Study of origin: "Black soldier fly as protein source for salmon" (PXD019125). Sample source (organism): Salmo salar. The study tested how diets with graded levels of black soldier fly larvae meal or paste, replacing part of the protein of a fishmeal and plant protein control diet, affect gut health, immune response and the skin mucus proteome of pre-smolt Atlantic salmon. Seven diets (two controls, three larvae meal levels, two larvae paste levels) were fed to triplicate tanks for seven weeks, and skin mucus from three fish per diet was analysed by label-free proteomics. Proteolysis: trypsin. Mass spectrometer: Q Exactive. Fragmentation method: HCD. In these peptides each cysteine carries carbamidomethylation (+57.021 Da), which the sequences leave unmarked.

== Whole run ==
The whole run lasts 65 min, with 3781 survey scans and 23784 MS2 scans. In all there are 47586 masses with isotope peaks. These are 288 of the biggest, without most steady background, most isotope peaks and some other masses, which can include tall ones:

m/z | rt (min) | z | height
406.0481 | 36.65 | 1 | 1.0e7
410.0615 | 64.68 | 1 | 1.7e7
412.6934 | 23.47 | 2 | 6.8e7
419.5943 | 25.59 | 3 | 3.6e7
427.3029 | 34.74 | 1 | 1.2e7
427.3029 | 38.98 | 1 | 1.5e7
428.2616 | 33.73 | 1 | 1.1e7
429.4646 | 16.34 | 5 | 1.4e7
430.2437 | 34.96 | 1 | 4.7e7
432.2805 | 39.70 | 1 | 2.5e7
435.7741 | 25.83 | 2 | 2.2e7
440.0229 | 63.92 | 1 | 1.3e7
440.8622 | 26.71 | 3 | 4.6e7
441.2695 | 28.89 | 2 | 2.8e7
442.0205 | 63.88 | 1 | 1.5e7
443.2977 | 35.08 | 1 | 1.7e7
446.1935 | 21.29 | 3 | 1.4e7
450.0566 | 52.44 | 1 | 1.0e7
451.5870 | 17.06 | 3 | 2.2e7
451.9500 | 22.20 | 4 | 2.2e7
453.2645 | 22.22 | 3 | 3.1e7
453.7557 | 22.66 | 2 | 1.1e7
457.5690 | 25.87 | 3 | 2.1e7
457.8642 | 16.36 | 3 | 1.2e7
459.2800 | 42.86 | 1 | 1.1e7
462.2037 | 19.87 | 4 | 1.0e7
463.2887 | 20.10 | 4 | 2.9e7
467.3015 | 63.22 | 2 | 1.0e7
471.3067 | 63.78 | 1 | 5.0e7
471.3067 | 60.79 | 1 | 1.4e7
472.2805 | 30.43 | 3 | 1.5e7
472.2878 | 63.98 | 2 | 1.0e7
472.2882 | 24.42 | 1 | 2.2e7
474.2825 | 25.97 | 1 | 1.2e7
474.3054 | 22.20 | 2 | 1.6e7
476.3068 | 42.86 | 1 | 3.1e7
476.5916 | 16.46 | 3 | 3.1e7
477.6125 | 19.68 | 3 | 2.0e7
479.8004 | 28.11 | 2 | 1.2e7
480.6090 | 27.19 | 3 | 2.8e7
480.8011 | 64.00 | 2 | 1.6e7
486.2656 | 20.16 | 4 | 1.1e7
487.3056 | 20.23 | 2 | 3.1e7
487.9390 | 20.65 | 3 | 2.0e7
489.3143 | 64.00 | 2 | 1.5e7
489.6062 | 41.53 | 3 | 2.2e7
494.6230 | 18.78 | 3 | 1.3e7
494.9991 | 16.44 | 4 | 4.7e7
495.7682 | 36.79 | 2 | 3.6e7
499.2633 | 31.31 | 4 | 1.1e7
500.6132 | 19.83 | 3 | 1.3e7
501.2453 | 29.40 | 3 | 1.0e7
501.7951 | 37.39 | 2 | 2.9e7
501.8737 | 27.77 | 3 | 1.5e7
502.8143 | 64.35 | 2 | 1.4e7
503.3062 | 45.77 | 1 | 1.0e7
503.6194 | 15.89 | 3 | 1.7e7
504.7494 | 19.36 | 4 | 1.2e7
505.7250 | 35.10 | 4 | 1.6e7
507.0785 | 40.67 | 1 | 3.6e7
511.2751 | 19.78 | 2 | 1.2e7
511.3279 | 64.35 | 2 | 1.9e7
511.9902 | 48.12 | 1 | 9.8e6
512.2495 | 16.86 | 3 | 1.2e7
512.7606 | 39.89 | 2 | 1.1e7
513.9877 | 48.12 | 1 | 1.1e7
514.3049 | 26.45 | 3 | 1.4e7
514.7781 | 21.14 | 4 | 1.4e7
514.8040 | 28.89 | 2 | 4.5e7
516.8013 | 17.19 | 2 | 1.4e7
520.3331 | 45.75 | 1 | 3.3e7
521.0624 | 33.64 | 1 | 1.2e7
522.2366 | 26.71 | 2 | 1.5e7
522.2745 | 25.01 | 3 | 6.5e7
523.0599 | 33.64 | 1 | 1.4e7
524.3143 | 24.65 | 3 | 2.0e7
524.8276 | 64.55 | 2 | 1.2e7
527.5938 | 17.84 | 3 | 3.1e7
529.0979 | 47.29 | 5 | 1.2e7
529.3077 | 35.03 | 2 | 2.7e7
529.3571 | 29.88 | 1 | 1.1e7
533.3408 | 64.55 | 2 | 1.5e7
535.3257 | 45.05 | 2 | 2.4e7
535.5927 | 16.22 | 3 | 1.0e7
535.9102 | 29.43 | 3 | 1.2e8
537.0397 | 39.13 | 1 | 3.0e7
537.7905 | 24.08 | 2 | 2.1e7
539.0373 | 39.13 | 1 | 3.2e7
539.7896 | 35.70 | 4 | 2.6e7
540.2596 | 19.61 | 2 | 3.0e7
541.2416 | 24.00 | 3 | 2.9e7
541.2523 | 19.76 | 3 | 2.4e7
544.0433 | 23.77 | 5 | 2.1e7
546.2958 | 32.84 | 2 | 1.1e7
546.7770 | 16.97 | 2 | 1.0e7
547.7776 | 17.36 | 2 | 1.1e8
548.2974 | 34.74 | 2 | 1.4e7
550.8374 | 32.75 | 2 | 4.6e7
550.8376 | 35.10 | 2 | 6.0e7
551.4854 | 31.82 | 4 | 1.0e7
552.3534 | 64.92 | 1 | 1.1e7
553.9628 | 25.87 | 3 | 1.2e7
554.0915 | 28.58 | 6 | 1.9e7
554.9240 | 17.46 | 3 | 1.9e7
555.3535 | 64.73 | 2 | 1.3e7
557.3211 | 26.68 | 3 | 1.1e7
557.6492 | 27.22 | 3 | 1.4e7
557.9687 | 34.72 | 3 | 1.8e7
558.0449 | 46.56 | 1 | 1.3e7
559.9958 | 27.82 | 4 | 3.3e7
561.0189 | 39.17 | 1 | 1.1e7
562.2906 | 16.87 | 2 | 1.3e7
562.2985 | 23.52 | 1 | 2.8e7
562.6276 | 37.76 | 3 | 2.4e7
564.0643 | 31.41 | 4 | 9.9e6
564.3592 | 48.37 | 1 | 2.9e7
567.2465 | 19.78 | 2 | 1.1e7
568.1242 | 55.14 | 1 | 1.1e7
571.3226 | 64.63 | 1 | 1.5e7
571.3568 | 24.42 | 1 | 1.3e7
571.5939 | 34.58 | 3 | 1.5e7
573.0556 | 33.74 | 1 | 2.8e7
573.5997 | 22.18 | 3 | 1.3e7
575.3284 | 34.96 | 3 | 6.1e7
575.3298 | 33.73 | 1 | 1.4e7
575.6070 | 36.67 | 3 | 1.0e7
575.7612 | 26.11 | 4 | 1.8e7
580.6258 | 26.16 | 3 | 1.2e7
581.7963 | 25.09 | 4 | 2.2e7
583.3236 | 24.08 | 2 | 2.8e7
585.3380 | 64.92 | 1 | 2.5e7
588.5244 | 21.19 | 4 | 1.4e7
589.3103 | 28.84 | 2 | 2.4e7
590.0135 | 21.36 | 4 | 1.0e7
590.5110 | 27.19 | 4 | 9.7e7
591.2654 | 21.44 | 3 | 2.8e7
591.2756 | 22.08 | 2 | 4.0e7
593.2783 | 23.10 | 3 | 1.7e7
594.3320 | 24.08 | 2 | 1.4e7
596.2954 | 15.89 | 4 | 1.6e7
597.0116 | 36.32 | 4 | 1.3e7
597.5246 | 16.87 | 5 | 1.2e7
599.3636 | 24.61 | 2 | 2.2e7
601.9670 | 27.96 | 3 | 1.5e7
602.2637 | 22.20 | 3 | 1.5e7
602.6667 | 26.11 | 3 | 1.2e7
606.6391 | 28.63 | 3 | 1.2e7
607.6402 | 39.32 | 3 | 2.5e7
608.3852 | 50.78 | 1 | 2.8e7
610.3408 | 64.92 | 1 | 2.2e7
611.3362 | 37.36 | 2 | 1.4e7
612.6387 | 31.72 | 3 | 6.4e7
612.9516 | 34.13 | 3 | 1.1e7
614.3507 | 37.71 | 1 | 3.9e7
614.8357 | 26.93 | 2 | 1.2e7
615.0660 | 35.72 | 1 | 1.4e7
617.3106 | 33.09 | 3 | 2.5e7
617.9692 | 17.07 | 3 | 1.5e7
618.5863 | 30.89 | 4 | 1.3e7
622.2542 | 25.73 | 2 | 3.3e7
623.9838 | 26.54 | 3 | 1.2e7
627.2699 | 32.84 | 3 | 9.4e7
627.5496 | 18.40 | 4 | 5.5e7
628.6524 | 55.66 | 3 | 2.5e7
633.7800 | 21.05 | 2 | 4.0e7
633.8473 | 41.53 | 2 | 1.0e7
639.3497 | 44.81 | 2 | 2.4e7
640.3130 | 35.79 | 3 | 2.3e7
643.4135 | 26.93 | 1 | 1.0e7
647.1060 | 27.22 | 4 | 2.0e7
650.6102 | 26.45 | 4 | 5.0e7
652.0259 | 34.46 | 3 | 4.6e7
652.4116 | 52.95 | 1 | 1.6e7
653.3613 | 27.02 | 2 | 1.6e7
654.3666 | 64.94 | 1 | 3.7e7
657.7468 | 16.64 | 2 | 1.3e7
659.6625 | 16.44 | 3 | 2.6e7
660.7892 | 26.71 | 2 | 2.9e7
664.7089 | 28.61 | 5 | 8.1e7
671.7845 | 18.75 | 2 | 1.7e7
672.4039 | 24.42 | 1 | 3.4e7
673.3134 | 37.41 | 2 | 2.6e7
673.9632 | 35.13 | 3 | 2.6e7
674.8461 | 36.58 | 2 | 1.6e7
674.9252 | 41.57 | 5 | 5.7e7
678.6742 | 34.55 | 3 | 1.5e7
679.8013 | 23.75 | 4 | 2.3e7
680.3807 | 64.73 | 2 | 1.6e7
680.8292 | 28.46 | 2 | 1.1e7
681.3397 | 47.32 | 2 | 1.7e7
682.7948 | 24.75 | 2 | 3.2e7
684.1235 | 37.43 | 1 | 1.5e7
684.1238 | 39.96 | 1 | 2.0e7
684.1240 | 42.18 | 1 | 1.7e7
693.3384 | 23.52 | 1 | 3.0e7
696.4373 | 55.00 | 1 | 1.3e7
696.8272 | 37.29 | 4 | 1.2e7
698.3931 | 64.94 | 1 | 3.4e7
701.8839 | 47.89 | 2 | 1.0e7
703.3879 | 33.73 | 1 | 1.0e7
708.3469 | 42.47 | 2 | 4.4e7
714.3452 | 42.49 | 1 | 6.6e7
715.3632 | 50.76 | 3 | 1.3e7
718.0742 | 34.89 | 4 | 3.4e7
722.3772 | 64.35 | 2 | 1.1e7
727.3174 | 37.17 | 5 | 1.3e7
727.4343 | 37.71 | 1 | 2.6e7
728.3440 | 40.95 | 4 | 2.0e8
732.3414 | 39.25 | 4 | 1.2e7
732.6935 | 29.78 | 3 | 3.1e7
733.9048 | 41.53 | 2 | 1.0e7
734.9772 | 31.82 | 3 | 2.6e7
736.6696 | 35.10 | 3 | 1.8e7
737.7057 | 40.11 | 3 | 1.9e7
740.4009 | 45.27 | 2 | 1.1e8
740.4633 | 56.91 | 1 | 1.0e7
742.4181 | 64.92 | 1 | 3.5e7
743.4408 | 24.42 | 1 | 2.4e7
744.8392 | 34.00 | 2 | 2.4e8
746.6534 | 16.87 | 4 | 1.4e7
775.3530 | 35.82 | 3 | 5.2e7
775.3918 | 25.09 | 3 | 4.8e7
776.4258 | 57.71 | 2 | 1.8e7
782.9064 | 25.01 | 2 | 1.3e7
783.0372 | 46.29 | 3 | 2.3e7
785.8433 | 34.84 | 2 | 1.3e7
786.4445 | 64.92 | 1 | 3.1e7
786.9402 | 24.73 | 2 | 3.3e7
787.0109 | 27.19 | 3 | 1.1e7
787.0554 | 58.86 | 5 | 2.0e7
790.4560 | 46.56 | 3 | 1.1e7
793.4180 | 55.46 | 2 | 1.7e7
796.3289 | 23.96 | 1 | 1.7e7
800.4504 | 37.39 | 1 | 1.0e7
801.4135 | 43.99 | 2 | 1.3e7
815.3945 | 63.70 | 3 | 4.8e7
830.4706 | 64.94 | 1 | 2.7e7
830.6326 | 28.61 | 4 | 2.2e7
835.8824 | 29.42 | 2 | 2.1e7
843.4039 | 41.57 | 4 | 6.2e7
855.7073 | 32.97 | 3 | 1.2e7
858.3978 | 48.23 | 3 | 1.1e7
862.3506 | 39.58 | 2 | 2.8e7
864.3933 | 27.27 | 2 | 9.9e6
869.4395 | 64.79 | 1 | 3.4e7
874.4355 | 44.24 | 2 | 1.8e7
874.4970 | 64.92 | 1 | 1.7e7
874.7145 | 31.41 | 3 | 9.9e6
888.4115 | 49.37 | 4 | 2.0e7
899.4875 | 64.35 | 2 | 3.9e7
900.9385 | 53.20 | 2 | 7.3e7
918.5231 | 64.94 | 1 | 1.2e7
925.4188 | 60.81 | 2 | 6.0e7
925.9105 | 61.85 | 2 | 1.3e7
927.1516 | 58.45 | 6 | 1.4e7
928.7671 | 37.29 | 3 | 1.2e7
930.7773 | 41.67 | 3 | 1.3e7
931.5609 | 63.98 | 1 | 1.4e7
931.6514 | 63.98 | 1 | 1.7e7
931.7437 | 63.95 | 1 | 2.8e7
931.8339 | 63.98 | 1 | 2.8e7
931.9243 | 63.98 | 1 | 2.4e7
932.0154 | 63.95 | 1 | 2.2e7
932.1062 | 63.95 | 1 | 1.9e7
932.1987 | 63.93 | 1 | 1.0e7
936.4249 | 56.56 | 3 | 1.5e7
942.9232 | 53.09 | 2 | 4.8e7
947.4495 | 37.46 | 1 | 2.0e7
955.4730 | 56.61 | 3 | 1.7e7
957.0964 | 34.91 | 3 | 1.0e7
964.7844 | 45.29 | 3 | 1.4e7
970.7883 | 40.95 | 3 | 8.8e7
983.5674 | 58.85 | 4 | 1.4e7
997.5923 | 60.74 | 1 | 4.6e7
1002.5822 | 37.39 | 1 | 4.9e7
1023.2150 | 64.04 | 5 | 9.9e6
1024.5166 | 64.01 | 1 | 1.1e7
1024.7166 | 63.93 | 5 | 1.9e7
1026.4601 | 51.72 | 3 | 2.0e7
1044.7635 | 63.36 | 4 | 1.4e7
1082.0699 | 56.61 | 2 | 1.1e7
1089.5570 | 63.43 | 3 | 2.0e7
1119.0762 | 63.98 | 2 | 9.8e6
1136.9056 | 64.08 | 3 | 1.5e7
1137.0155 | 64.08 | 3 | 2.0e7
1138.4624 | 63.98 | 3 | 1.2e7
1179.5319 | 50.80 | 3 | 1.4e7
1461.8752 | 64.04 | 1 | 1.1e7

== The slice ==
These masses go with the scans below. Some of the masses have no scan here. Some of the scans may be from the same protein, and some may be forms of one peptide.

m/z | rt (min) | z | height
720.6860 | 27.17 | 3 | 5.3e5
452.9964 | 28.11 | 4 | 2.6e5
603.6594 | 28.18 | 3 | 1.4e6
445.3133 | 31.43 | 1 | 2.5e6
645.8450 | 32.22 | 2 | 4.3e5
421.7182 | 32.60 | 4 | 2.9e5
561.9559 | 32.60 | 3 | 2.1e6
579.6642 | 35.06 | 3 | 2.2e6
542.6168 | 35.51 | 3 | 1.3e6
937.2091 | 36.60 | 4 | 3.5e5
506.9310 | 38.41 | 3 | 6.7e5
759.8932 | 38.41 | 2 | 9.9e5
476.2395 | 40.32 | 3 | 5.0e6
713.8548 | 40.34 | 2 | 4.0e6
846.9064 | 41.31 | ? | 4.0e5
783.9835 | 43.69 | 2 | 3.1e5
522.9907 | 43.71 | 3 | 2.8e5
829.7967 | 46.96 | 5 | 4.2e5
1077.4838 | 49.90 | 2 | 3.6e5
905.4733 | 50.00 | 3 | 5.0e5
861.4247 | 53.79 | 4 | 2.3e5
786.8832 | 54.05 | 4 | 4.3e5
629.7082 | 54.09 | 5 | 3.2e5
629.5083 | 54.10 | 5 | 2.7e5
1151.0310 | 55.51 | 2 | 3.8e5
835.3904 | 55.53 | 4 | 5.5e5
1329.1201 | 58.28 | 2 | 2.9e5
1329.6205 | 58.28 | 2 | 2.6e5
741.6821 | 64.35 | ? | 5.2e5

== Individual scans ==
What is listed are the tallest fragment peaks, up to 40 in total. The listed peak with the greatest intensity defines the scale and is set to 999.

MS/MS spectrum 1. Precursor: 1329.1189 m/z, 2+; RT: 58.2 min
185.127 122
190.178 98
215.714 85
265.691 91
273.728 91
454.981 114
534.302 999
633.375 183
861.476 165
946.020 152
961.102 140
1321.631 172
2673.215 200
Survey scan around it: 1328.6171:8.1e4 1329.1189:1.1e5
Ions assigned: 534.302 -> y4; 633.375 -> y5 +V; 861.476 -> y7 +VE; 1321.631 -> y11; 185.127 -> b2 +AL
Candidate: ALVFELCCNDLTDEDVEVPYVR with an M+1 precursor
ID confidence: tentative, 60%
Source protein: E1 ubiquitin-activating enzyme (LOC106572971, A0ABM3D134), if the peptide is right

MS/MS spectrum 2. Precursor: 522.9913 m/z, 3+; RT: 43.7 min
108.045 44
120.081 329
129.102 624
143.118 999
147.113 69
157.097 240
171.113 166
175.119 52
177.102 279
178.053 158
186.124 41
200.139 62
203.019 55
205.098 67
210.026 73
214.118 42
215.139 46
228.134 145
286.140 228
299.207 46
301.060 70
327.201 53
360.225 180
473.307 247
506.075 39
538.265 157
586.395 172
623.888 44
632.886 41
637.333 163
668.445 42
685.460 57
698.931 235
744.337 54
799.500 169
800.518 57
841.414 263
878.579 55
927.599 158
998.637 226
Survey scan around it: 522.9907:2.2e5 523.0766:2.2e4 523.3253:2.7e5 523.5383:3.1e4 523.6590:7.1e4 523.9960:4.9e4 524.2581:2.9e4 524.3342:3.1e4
Ions assigned: 147.113 -> y1 +K; 360.225 -> y4 +GGV; 473.307 -> y5 +L; 586.395 -> y6 +I; 685.460 -> y7 +V; 799.500 -> y8 +N; 927.599 -> y9 +K; 998.637 -> y10 +A; 698.931 -> y14 2+; 171.113 -> b2 +GL; 228.134 -> b3 +G; 327.201 -> b4 +V; 632.886 -> b13 2+; 129.102 -> y1-H2O; 143.118 -> a2; 200.139 -> a3; 299.207 -> a4; 157.097 -> int GV; 186.124 -> int NV-CO; 214.118 -> int NV; 286.140 -> int GVE
Candidate: GLGVEIAKNVILGGVK
ID confidence: firm, 99%
Source protein: E1 ubiquitin-activating enzyme (LOC106572971, A0ABM3D134)

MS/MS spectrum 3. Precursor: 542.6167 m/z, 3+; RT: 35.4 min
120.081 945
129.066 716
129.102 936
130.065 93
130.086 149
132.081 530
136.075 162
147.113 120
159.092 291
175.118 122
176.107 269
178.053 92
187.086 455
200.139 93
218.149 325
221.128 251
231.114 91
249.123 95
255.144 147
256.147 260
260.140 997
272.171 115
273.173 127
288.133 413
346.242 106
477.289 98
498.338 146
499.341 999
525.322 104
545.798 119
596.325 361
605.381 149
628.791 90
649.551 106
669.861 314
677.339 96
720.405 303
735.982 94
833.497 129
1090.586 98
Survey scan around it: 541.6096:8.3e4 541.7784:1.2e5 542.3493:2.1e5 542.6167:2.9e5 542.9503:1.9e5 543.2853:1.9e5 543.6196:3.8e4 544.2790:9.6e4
Ions assigned: 147.113 -> y1 +K; 218.149 -> y2 +A; 346.242 -> y3 +K; 477.289 -> y4 +M; 605.381 -> y5 +K; 720.405 -> y6 +D; 833.497 -> y7 +L; 1090.586 -> y9 +EQ; 545.798 -> y9 2+; 596.325 -> y10 2+ +T; 669.861 -> y11 2+ +F; 288.133 -> b2 +TW; 129.102 -> y1-H2O; 130.086 -> y1-NH3; 200.139 -> y2-H2O; 260.140 -> a2; 221.128 -> int FT-CO; 231.114 -> int FT-H2O; 249.123 -> int FT; 120.081 -> immonium F; 159.092 -> immonium W
Candidate: TWFTEQLDKMKAK
ID confidence: firm, 99%
Source protein: Apolipoprotein C-I (apoc1, A0A1S3N6L4)

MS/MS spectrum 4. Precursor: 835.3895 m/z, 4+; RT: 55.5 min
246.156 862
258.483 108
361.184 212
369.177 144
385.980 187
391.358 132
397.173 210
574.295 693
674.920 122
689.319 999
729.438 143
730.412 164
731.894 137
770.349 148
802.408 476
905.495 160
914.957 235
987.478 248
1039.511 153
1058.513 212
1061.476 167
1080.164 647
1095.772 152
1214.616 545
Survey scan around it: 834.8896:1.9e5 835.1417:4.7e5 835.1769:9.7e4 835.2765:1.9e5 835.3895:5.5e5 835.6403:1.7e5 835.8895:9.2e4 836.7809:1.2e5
Ions assigned: 246.156 -> y2 +AR; 361.184 -> y3 +D; 574.295 -> y5 +NV; 689.319 -> y6 +D; 802.408 -> y7 +L; 987.478 -> y9 +NA; 1058.513 -> y10 +A; 1214.616 -> y12 +GV; 369.177 -> b4
Candidate: VGPDTERVYDDDFFESLHGVANALDNVDAR with an M+2 precursor
ID confidence: good, 90%
Source protein: E1 ubiquitin-activating enzyme (LOC106572971, A0ABM3D134)

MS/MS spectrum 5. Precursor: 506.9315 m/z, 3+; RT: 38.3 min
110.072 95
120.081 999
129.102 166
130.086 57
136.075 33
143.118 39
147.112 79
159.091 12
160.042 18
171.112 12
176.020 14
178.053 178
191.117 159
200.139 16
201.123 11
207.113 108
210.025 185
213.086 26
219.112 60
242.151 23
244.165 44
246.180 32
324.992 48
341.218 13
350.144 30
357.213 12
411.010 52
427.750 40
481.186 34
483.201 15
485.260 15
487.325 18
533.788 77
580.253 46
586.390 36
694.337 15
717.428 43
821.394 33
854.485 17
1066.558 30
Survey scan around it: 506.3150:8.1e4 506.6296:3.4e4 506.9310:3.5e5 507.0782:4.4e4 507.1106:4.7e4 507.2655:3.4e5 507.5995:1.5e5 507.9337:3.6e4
Ions assigned: 147.112 -> y1 +K; 246.180 -> y2 +V; 487.325 -> y4 +IQ; 244.165 -> y4 2+; 586.390 -> y5 +V; 717.428 -> y6 +M; 854.485 -> y7 +H; 427.750 -> y7 2+; 485.260 -> y8 2+ +D; 1066.558 -> y9 +P; 533.788 -> y9 2+; 219.112 -> b2 +FA; 129.102 -> y1-H2O; 130.086 -> y1-NH3; 357.213 -> y3-NH3; 191.117 -> a2; 213.086 -> int PD; 242.151 -> int IQ; 341.218 -> int VIQ; 350.144 -> int PDH; 481.186 -> int PDHM; 483.201 -> int DHMV; 580.253 -> int PDHMV; 110.072 -> immonium H; 120.081 -> immonium F
Candidate: FASFPDHMVIQVK
ID confidence: firm, 99%
Source protein: Ubiquitin carboxyl-terminal hydrolase (LOC106583425, A0A1S3P624)

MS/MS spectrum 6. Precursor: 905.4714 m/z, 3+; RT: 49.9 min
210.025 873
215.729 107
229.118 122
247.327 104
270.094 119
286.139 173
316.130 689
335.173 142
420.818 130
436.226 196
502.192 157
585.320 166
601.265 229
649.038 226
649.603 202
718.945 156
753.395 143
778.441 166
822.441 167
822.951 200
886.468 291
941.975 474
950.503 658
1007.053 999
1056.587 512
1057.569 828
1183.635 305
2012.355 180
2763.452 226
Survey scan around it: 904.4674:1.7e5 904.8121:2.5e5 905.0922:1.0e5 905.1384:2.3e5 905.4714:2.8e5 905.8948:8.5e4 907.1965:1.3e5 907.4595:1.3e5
Ions assigned: 335.173 -> y3 +GMK; 436.226 -> y4 +T; 1057.569 -> y11; 778.441 -> y16 2+; 886.468 -> y18 2+ +ES; 950.503 -> y19 2+ +Q; 1007.053 -> y20 2+ +I; 1056.587 -> y21 2+ +V; 286.139 -> b3 +VGE; 601.265 -> b5 +WE; 941.975 -> y19-NH3 2+; 229.118 -> int EV; 316.130 -> int EW; 502.192 -> int GEWE
Candidate: VGEWEVIQESGATLRPLSGPGLTGMK with an M+2 precursor
ID confidence: good, 90%
Source protein: Ubiquitin carboxyl-terminal hydrolase (LOC106583425, A0A1S3P624)

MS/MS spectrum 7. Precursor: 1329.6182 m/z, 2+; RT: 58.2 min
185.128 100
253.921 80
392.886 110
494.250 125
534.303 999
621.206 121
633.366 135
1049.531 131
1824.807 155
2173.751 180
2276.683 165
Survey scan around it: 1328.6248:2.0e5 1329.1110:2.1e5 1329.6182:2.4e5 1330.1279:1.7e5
Ions assigned: 534.303 -> y4; 633.366 -> y5 +V; 185.128 -> b2 +AL
Candidate: ALVFELCCNDLTDEDVEVPYVR with an M+2 precursor
ID confidence: tentative, 50%
Also possible: ALVFELCCN[Deamidated]DLTDEDVEVPYVR with an M+1 precursor - speculative, 5%
Source protein: E1 ubiquitin-activating enzyme (LOC106572971, A0ABM3D134), if the peptide is right

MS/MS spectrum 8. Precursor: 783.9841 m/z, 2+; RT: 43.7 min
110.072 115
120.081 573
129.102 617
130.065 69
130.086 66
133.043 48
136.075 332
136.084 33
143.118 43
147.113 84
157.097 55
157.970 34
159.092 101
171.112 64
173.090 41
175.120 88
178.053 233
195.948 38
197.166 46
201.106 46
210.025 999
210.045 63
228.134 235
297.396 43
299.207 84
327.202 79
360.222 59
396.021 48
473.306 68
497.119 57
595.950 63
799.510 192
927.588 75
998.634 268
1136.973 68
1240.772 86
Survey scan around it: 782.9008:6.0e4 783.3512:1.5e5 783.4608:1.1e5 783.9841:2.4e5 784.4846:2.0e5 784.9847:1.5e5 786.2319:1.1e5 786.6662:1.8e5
Same neutral mass as scan 2, at another charge and at about the same time. Recurring here: scan 2's b3, b4, y1, y4, y5, y8, y9 and y10.
Ions assigned: 147.113 -> y1 +K; 360.222 -> y4 +GGV; 473.306 -> y5 +L; 799.510 -> y8 +NVI; 927.588 -> y9 +K; 998.634 -> y10 +A; 1240.772 -> y12 +EI; 171.112 -> b2 +GL; 228.134 -> b3 +G; 327.202 -> b4 +V; 129.102 -> y1-H2O; 130.086 -> y1-NH3; 143.118 -> a2; 299.207 -> a4
Candidate: GLGVEIAKNVILGGVK
ID confidence: firm, 99%
Source protein: E1 ubiquitin-activating enzyme (LOC106572971, A0ABM3D134)

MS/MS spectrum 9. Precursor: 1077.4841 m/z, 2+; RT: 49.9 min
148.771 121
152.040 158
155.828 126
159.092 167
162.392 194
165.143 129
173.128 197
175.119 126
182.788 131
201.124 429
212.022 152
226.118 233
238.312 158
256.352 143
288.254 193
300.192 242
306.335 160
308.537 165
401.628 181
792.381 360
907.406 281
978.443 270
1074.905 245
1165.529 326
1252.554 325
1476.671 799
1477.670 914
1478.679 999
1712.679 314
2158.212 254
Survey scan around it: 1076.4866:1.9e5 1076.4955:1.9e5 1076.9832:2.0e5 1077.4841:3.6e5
Ions assigned: 175.119 -> y1 +R; 792.381 -> y6; 907.406 -> y7 +D; 978.443 -> y8 +A; 1476.671 -> y12; 201.124 -> b2 +SL; 300.192 -> b3 +V; 173.128 -> a2; 159.092 -> immonium W; 1477.670 -> y12 isotope; 1478.679 -> y12 2nd isotope
Candidate: SLVTDCPQSWADCVTWAR with an M+2 precursor
ID confidence: good, 90%
Source protein: E1 ubiquitin-activating enzyme (LOC106572971, A0ABM3D134)

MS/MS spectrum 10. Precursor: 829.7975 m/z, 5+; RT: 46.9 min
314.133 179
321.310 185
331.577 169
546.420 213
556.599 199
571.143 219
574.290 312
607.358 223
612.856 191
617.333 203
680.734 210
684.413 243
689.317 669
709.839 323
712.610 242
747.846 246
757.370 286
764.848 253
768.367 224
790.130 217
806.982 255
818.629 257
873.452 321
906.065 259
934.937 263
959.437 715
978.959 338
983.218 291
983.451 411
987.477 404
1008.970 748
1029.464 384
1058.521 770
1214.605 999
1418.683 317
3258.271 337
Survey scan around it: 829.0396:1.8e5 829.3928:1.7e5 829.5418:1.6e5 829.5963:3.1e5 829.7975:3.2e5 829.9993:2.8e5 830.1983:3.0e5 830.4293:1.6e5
Ions assigned: 574.290 -> y5; 689.317 -> y6 +D; 987.477 -> y9 +NAL; 1058.521 -> y10 +A; 1214.605 -> y12 +GV; 314.133 -> int PDT
Candidate: ITGHQNRVGPDTERVYDDDFFESLHGVANALDNVDAR with an M+2 precursor
ID confidence: tentative, 55%
Source protein: E1 ubiquitin-activating enzyme (LOC106572971, A0ABM3D134), if the peptide is right

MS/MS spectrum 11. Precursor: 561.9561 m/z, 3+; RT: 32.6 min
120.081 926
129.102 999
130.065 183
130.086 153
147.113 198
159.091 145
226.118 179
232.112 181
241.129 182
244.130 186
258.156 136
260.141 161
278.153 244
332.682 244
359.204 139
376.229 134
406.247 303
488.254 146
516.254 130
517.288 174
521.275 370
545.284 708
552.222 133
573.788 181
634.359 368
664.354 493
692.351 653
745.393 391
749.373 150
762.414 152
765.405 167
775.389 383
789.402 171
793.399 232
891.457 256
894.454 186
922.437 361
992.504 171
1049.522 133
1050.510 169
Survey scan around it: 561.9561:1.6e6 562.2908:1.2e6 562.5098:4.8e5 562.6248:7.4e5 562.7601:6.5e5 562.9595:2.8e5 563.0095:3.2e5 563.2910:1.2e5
Ions assigned: 147.113 -> y1 +K; 278.153 -> y2 +M; 406.247 -> y3 +K; 521.275 -> y4 +D; 634.359 -> y5 +L; 762.414 -> y6 +Q; 891.457 -> y7 +E; 992.504 -> y8 +T; 258.156 -> b2 +TR; 359.204 -> b3 +T; 545.284 -> b4 +W; 692.351 -> b5 +F; 793.399 -> b6 +T; 922.437 -> b7 +E; 1050.510 -> b8 +Q; 129.102 -> y1-H2O; 130.086 -> y1-NH3; 260.141 -> y2-H2O; 745.393 -> y6-NH3; 241.129 -> b2-NH3; 775.389 -> b6-H2O; 573.788 -> b9-NH3 2+; 517.288 -> a4; 664.354 -> a5; 765.405 -> a6; 244.130 -> int DK; 488.254 -> int LDKM; 120.081 -> immonium F; 159.091 -> immonium W
Candidate: TRTWFTEQLDKMK
ID confidence: firm, 99%
Source protein: Apolipoprotein C-I (apoc1, A0A1S3N6L4)

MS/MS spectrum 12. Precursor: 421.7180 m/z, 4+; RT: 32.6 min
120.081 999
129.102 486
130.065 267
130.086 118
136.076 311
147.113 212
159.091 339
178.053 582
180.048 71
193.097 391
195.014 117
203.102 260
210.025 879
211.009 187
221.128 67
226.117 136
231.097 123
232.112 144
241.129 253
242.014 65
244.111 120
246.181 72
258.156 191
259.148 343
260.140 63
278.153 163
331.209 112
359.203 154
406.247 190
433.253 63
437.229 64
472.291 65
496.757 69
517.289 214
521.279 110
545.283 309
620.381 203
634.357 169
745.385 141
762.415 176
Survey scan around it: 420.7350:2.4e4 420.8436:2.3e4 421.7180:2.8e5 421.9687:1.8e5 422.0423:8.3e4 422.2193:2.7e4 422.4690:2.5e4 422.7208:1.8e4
Same neutral mass as scan 11, in a different charge state and at about the same time. Recurring here: that scan's b3, b4, y1, y2, y3, y4, y5 and y6.
Ions assigned: 147.113 -> y1 +K; 278.153 -> y2 +M; 406.247 -> y3 +K; 521.279 -> y4 +D; 634.357 -> y5 +L; 762.415 -> y6 +Q; 496.757 -> y8 2+ +TE; 258.156 -> b2 +TR; 359.203 -> b3 +T; 545.283 -> b4 +W; 129.102 -> y1-H2O; 130.086 -> y1-NH3; 745.385 -> y6-NH3; 437.229 -> y7-H2O 2+; 241.129 -> b2-NH3; 331.209 -> a3; 517.289 -> a4; 203.102 -> int TE-CO; 231.097 -> int TE; 120.081 -> immonium F; 159.091 -> immonium W
Candidate: TRTWFTEQLDKMK
ID confidence: firm, 99%
Source protein: Apolipoprotein C-I (apoc1, A0A1S3N6L4)

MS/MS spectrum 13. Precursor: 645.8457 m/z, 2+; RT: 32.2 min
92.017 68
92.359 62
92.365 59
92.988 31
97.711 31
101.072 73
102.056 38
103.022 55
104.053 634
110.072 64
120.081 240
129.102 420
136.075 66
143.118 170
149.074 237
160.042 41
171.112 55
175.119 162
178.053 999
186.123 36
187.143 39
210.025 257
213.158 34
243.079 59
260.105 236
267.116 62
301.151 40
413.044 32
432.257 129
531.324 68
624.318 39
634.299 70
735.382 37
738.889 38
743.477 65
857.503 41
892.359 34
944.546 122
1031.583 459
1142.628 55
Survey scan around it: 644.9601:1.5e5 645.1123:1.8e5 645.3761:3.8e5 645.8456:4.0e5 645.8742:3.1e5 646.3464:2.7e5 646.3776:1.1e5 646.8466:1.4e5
Ions assigned: 175.119 -> y1 +R; 432.257 -> y4 +SGL; 531.324 -> y5 +V; 743.477 -> y7 +VL; 944.546 -> y9 +SN; 1031.583 -> y10 +S; 260.105 -> b2 +MQ; 243.079 -> b2-NH3; 301.151 -> int SNV; 101.072 -> immonium Q; 104.053 -> immonium M
Candidate: MQSSNVLVSGLR
ID confidence: firm, 99%
Source protein: a variant or close relative of E1 ubiquitin-activating enzyme (LOC106572971, A0ABM3D134)

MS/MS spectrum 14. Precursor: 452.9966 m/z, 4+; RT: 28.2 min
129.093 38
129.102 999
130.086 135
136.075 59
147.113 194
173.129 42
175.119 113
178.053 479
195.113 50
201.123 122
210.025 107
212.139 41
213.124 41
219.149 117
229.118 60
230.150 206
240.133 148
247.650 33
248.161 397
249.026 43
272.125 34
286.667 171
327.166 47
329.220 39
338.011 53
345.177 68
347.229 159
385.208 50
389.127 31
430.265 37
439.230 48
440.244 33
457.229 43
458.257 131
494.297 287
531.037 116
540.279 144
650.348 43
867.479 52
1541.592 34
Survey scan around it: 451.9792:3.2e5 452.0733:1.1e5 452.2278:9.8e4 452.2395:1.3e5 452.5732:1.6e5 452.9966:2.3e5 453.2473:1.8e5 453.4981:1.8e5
Ions assigned: 147.113 -> y1 +K; 248.161 -> y2 +T; 347.229 -> y3 +V; 494.297 -> y4 +F; 247.650 -> y4 2+; 230.150 -> b2 +TK; 345.177 -> b3 +D; 458.257 -> b4 +I; 439.230 -> b12 3+; 129.102 -> y1-H2O; 130.086 -> y1-NH3; 329.220 -> y3-H2O; 212.139 -> b2-H2O; 213.124 -> b2-NH3; 327.166 -> b3-H2O; 430.265 -> a4; 389.127 -> int GDSE; 457.229 -> int DIVE
Candidate: TKDIVEKIGDSEFVTK
ID confidence: good, 90%
Source protein: Apolipoprotein C-I (apoc1, A0A1S3N6L4)

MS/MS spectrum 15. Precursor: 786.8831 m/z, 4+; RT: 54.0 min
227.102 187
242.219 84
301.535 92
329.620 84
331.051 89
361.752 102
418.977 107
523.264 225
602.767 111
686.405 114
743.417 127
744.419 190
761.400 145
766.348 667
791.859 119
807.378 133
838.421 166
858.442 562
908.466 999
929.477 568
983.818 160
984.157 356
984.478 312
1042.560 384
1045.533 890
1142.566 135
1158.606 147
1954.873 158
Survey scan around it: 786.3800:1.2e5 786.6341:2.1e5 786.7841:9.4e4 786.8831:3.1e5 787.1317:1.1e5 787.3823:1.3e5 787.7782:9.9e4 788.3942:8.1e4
Ions assigned: 761.400 -> y6; 908.466 -> y7 +F; 1045.533 -> y8 +H; 523.264 -> y8 2+; 1158.606 -> y9 +L; 838.421 -> y13 2+; 983.818 -> y24 3+; 984.157 -> y24 3+ isotope
Candidate: GHPEFSTNRQQDAQEFLLHFINMVER with an M+1 precursor
ID confidence: tentative, 55%
Source protein: Ubiquitin carboxyl-terminal hydrolase (LOC106583425, A0A1S3P624), if the peptide is right

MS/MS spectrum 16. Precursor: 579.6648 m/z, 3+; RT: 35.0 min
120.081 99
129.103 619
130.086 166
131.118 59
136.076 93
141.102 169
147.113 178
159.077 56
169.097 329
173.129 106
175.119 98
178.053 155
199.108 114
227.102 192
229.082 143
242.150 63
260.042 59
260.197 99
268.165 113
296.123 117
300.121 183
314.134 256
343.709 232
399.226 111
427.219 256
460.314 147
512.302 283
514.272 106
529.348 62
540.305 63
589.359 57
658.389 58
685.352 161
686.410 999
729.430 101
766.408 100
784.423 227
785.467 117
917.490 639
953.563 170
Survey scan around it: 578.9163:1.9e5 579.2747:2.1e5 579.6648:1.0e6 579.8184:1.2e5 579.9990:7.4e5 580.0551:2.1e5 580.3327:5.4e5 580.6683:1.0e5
Ions assigned: 147.113 -> y1 +K; 260.197 -> y2 +L; 460.314 -> y4 +SL; 589.359 -> y5 +E; 686.410 -> y6 +P; 343.709 -> y6 2+; 785.467 -> y7 +V; 953.563 -> y9 +PA; 229.082 -> b2 +[Acetyl]-AD; 300.121 -> b3 +A; 685.352 -> b6 +EKK; 784.423 -> b7 +V; 129.103 -> y1-H2O; 130.086 -> y1-NH3; 766.408 -> b7-H2O; 141.102 -> int PA-CO; 169.097 -> int PA; 199.108 -> int PE-CO; 227.102 -> int PE; 268.165 -> int VPA; 296.123 -> int PES-H2O; 314.134 -> int PES; 427.219 -> int PESL; 540.305 -> int PESLL
Candidate: [Acetyl]-ADAEKKVPAVPESLLK
ID confidence: firm, 99%
Source protein: Large ribosomal subunit protein uL30 (RL7, C0H7L6)

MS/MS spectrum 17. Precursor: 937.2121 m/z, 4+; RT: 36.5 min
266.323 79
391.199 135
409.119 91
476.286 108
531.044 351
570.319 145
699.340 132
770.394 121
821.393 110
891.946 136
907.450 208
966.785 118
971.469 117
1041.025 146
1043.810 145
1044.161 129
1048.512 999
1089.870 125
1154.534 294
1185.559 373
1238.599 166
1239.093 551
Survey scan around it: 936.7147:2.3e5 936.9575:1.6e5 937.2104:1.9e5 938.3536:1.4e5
Ions assigned: 570.319 -> y11 2+; 770.394 -> y15 2+; 971.469 -> y19 2+; 1048.512 -> y21 2+ +PG; 699.340 -> y21 3+; 1154.534 -> y23 2+ +PD; 391.199 -> b4; 1238.599 -> b25 2+; 1239.093 -> b25 2+ isotope
Candidate: LGYGLLSGEYSKPAPDPGEGSEPSSEPRGDQVGIAAR with an M+2 precursor
ID confidence: tentative, 60%
Source protein: Ubiquitin carboxyl-terminal hydrolase (LOC106583425, A0A1S3P624), if the peptide is right

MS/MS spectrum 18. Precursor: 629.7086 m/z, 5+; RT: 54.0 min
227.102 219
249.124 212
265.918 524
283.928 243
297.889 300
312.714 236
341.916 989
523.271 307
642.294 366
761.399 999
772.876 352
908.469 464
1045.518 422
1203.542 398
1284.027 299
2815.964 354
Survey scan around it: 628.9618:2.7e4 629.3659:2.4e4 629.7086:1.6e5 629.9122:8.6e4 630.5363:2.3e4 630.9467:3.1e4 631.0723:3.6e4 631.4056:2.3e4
Ions assigned: 761.399 -> y6; 908.469 -> y7 +F; 1045.518 -> y8 +H; 523.271 -> y8 2+
Candidate: GHPEFSTNRQQDAQEFLLHFINMVER with an M+1 precursor
ID confidence: tentative, 45%
Also possible: GHPEFSTN[Deamidated]RQQDAQEFLLHFINMVER - speculative, 10%
Source protein: Ubiquitin carboxyl-terminal hydrolase (LOC106583425, A0A1S3P624), if the peptide is right

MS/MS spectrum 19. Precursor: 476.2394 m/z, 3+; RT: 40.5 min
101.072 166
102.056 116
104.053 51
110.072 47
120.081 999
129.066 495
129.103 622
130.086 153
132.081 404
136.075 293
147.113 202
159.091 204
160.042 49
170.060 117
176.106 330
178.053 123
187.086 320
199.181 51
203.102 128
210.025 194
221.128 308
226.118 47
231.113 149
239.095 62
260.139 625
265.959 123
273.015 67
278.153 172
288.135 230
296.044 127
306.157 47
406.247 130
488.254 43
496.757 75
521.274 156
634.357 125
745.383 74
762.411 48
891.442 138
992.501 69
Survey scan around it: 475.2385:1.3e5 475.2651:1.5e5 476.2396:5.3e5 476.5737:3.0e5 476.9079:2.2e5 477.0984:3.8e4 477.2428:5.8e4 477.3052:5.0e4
Against scan 3, this peptide measures about 199.13 Da lighter. The peaks in common include that scan's b2 and y1. Shifted by that mass, divided by the ion's charge: that scan's y4 to 278.153 (y2 here), y5 to 406.247 (y3 here), y6 to 521.274 (y4 here), y7 to 634.357 (y5 here), y10 2+ to 496.757 (y8 2+ here).
Ions assigned: 147.113 -> y1 +K; 278.153 -> y2 +M; 406.247 -> y3 +K; 521.274 -> y4 +D; 634.357 -> y5 +L; 762.411 -> y6 +Q; 992.501 -> y8 +TE; 496.757 -> y8 2+; 288.135 -> b2 +TW; 129.103 -> y1-H2O; 130.086 -> y1-NH3; 745.383 -> y6-NH3; 260.139 -> a2; 488.254 -> int LDKM; 101.072 -> immonium Q; 102.056 -> immonium E; 104.053 -> immonium M; 120.081 -> immonium F; 159.091 -> immonium W
Candidate: TWFTEQLDKMK
ID confidence: firm, 99%
Source protein: Apolipoprotein C-I (apoc1, A0A1S3N6L4)

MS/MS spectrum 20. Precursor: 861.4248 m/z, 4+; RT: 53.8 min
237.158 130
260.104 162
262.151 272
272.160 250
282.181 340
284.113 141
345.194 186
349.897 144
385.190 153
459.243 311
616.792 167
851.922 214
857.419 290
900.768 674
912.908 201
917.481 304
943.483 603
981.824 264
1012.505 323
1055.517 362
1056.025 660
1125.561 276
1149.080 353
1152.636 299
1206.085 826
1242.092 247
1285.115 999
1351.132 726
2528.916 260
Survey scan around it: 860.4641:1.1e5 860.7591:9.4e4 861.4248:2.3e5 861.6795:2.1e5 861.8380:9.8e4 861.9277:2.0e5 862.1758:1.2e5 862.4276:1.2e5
Ions assigned: 262.151 -> y2 +SR; 917.481 -> y8; 459.243 -> y8 2+; 943.483 -> y16 2+; 1055.517 -> y18 2+ +SH; 1285.115 -> y23 2+; 900.768 -> y24 3+ +M; 1206.085 -> b23 2+; 282.181 -> b3-H2O; 260.104 -> int MAG; 272.160 -> int SLA; 1056.025 -> y18 2+ isotope
Candidate: VSLAMAGLMSADSVSHALQVQQWDGELRAESR
ID confidence: tentative, 60%
Source protein: Ubiquitin carboxyl-terminal hydrolase (LOC106583425, A0A1S3P624), if the peptide is right

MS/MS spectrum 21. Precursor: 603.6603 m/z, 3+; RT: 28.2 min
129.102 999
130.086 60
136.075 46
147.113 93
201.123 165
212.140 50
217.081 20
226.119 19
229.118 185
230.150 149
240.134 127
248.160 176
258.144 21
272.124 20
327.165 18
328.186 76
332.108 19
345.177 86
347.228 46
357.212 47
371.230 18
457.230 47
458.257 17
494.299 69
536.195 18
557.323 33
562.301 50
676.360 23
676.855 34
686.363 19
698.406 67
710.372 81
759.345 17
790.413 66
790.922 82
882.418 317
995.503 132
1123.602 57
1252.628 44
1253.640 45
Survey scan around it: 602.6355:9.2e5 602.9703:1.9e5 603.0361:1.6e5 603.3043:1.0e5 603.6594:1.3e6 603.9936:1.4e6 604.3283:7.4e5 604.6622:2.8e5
Same neutral mass as scan 14, in a different charge state and at about the same time. The peaks in common include that scan's b2, b3, b4, y1, y2, y3 and y4.
Ions assigned: 147.113 -> y1 +K; 248.160 -> y2 +T; 347.228 -> y3 +V; 494.299 -> y4 +F; 710.372 -> y6 +SE; 882.418 -> y8 +GD; 995.503 -> y9 +I; 1123.602 -> y10 +K; 562.301 -> y10 2+; 1252.628 -> y11 +E; 676.360 -> y12 2+ +V; 790.413 -> y14 2+ +DI; 230.150 -> b2 +TK; 345.177 -> b3 +D; 458.257 -> b4 +I; 557.323 -> b5 +V; 686.363 -> b6 +E; 129.102 -> y1-H2O; 130.086 -> y1-NH3; 212.140 -> b2-H2O; 327.165 -> b3-H2O; 201.123 -> int VT; 217.081 -> int SE; 229.118 -> int DI; 240.134 -> int EK-H2O; 258.144 -> int EK; 328.186 -> int DIV; 332.108 -> int DSE; 357.212 -> int KDI; 371.230 -> int EKI; 457.230 -> int DIVE; 790.922 -> y14 2+ isotope; 1253.640 -> y11 isotope
Candidate: TKDIVEKIGDSEFVTK
ID confidence: firm, 99%
Source protein: Apolipoprotein C-I (apoc1, A0A1S3N6L4)

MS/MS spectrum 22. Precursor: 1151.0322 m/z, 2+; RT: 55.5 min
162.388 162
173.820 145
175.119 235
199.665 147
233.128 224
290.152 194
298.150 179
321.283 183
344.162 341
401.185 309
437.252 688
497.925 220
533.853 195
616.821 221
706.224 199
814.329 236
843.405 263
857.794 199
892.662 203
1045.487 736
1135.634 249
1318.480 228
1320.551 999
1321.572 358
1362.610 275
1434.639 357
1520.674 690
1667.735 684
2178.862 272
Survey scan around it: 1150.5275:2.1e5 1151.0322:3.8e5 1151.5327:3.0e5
Ions assigned: 175.119 -> y1 +R; 437.252 -> y3 +YV; 843.405 -> y7; 1045.487 -> y9 +TT; 1320.551 -> y11 +CD; 1520.674 -> y13 +SI; 1667.735 -> y14 +F
Candidate: TLGPYTFSICDTTGFSDYVR with an M+1 precursor
ID confidence: good, 90%
Source protein: E1 ubiquitin-activating enzyme (LOC106572971, A0ABM3D134)

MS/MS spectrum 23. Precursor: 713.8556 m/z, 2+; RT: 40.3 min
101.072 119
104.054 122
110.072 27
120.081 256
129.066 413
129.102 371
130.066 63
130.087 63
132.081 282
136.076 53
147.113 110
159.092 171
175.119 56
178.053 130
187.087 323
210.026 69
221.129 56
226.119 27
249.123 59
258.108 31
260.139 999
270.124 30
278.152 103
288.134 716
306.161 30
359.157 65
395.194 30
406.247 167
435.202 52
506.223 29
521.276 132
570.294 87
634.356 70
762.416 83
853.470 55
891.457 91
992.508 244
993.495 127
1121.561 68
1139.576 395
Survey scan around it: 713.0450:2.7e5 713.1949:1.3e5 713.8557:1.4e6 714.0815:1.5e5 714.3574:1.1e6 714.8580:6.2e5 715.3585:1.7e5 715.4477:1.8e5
Same neutral mass as scan 19, at another charge and at about the same time. Shared peaks include that scan's b2, y1, y2, y3, y4, y5, y6 and y8.
Ions assigned: 147.113 -> y1 +K; 278.152 -> y2 +M; 406.247 -> y3 +K; 521.276 -> y4 +D; 634.356 -> y5 +L; 762.416 -> y6 +Q; 891.457 -> y7 +E; 992.508 -> y8 +T; 1139.576 -> y9 +F; 570.294 -> y9 2+; 288.134 -> b2 +TW; 435.202 -> b3 +F; 129.102 -> y1-H2O; 130.087 -> y1-NH3; 1121.561 -> y9-H2O; 270.124 -> b2-H2O; 260.139 -> a2; 221.129 -> int FT-CO; 249.123 -> int FT; 258.108 -> int EQ; 359.157 -> int TEQ; 506.223 -> int FTEQ; 101.072 -> immonium Q; 104.054 -> immonium M; 120.081 -> immonium F; 159.092 -> immonium W
Candidate: TWFTEQLDKMK
ID confidence: firm, 99%
Source protein: Apolipoprotein C-I (apoc1, A0A1S3N6L4)

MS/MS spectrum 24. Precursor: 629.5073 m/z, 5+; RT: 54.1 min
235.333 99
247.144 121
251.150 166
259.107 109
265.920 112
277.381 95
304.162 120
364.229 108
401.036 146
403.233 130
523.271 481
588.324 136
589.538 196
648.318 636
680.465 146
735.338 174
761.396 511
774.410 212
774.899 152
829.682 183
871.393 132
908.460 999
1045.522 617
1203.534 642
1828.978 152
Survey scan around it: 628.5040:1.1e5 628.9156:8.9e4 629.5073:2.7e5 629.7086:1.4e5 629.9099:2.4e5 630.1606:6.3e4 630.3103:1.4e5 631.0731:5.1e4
Ions assigned: 304.162 -> y2 +ER; 403.233 -> y3 +V; 648.318 -> y5 +NM; 761.396 -> y6 +I; 908.460 -> y7 +F; 1045.522 -> y8 +H; 523.271 -> y8 2+; 774.410 -> y12 2+; 251.150 -> int LH
Candidate: GHPEFSTNRQQDAQEFLLHFINMVER
ID confidence: good, 90%
Source protein: Ubiquitin carboxyl-terminal hydrolase (LOC106583425, A0A1S3P624)

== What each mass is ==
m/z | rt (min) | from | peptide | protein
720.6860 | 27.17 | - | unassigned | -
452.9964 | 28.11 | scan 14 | TKDIVEKIGDSEFVTK | apoc1
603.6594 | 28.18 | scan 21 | TKDIVEKIGDSEFVTK | apoc1
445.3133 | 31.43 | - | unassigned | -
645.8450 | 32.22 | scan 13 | MQSSNVLVSGLR | a variant or close relative of E1 ubiquitin-activating enzyme (A0ABM3D134)
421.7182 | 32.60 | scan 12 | TRTWFTEQLDKMK | apoc1
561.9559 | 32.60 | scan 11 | TRTWFTEQLDKMK | apoc1
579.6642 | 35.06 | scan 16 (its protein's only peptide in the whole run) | [Acetyl]-ADAEKKVPAVPESLLK | RL7 (rests on one peptide)
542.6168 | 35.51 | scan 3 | TWFTEQLDKMKAK | apoc1
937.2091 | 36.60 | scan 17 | LGYGLLSGEYSKPAPDPGEGSEPSSEPRGDQVGIAAR with an M+2 precursor (uncertain) | Ubiquitin carboxyl-terminal hydrolase (A0A1S3P624), if the peptide is right
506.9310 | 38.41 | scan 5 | FASFPDHMVIQVK | Ubiquitin carboxyl-terminal hydrolase (A0A1S3P624)
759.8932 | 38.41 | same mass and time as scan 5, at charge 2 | FASFPDHMVIQVK | Ubiquitin carboxyl-terminal hydrolase (A0A1S3P624)
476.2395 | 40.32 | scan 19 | TWFTEQLDKMK | apoc1
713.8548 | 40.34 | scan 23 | TWFTEQLDKMK | apoc1
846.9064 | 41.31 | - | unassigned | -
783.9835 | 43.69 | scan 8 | GLGVEIAKNVILGGVK | E1 ubiquitin-activating enzyme (A0ABM3D134)
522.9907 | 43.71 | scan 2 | GLGVEIAKNVILGGVK | E1 ubiquitin-activating enzyme (A0ABM3D134)
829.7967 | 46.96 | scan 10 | ITGHQNRVGPDTERVYDDDFFESLHGVANALDNVDAR with an M+2 precursor (uncertain) | E1 ubiquitin-activating enzyme (A0ABM3D134), if the peptide is right
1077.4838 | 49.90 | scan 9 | SLVTDCPQSWADCVTWAR with an M+2 precursor | E1 ubiquitin-activating enzyme (A0ABM3D134)
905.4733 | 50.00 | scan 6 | VGEWEVIQESGATLRPLSGPGLTGMK with an M+2 precursor | Ubiquitin carboxyl-terminal hydrolase (A0A1S3P624)
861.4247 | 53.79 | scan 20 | VSLAMAGLMSADSVSHALQVQQWDGELRAESR (uncertain) | Ubiquitin carboxyl-terminal hydrolase (A0A1S3P624), if the peptide is right
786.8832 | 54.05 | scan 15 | GHPEFSTNRQQDAQEFLLHFINMVER with an M+1 precursor (uncertain) | Ubiquitin carboxyl-terminal hydrolase (A0A1S3P624), if the peptide is right
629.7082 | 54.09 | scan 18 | GHPEFSTNRQQDAQEFLLHFINMVER with an M+1 precursor (only a guess) | Ubiquitin carboxyl-terminal hydrolase (A0A1S3P624), if the peptide is right
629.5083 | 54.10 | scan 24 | GHPEFSTNRQQDAQEFLLHFINMVER | Ubiquitin carboxyl-terminal hydrolase (A0A1S3P624)
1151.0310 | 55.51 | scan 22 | TLGPYTFSICDTTGFSDYVR with an M+1 precursor | E1 ubiquitin-activating enzyme (A0ABM3D134)
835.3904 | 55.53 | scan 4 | VGPDTERVYDDDFFESLHGVANALDNVDAR with an M+2 precursor | E1 ubiquitin-activating enzyme (A0ABM3D134)
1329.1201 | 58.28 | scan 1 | ALVFELCCNDLTDEDVEVPYVR with an M+1 precursor (uncertain) | E1 ubiquitin-activating enzyme (A0ABM3D134), if the peptide is right
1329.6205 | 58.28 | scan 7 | ALVFELCCNDLTDEDVEVPYVR with an M+2 precursor (uncertain) | E1 ubiquitin-activating enzyme (A0ABM3D134), if the peptide is right
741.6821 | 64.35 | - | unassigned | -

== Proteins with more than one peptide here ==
- Scans 2, 4, 8, 9, 13 and 22: 5 peptides of E1 ubiquitin-activating enzyme (LOC106572971, A0ABM3D134) or of its close relatives. Scans 1, 7 and 10 may belong here too.
- Scans 3, 11, 12, 14, 19, 21 and 23: 4 peptides of Apolipoprotein C-I (apoc1, A0A1S3N6L4). These scans cover residues 49-79 of its 87 residues.
- Scans 5, 6 and 24: 3 peptides of Ubiquitin carboxyl-terminal hydrolase (LOC106583425, A0A1S3P624). These scans cover residues 302-327, 423-448 and 561-573 of its 853 residues. Scans 15, 17, 18 and 20 may belong here too.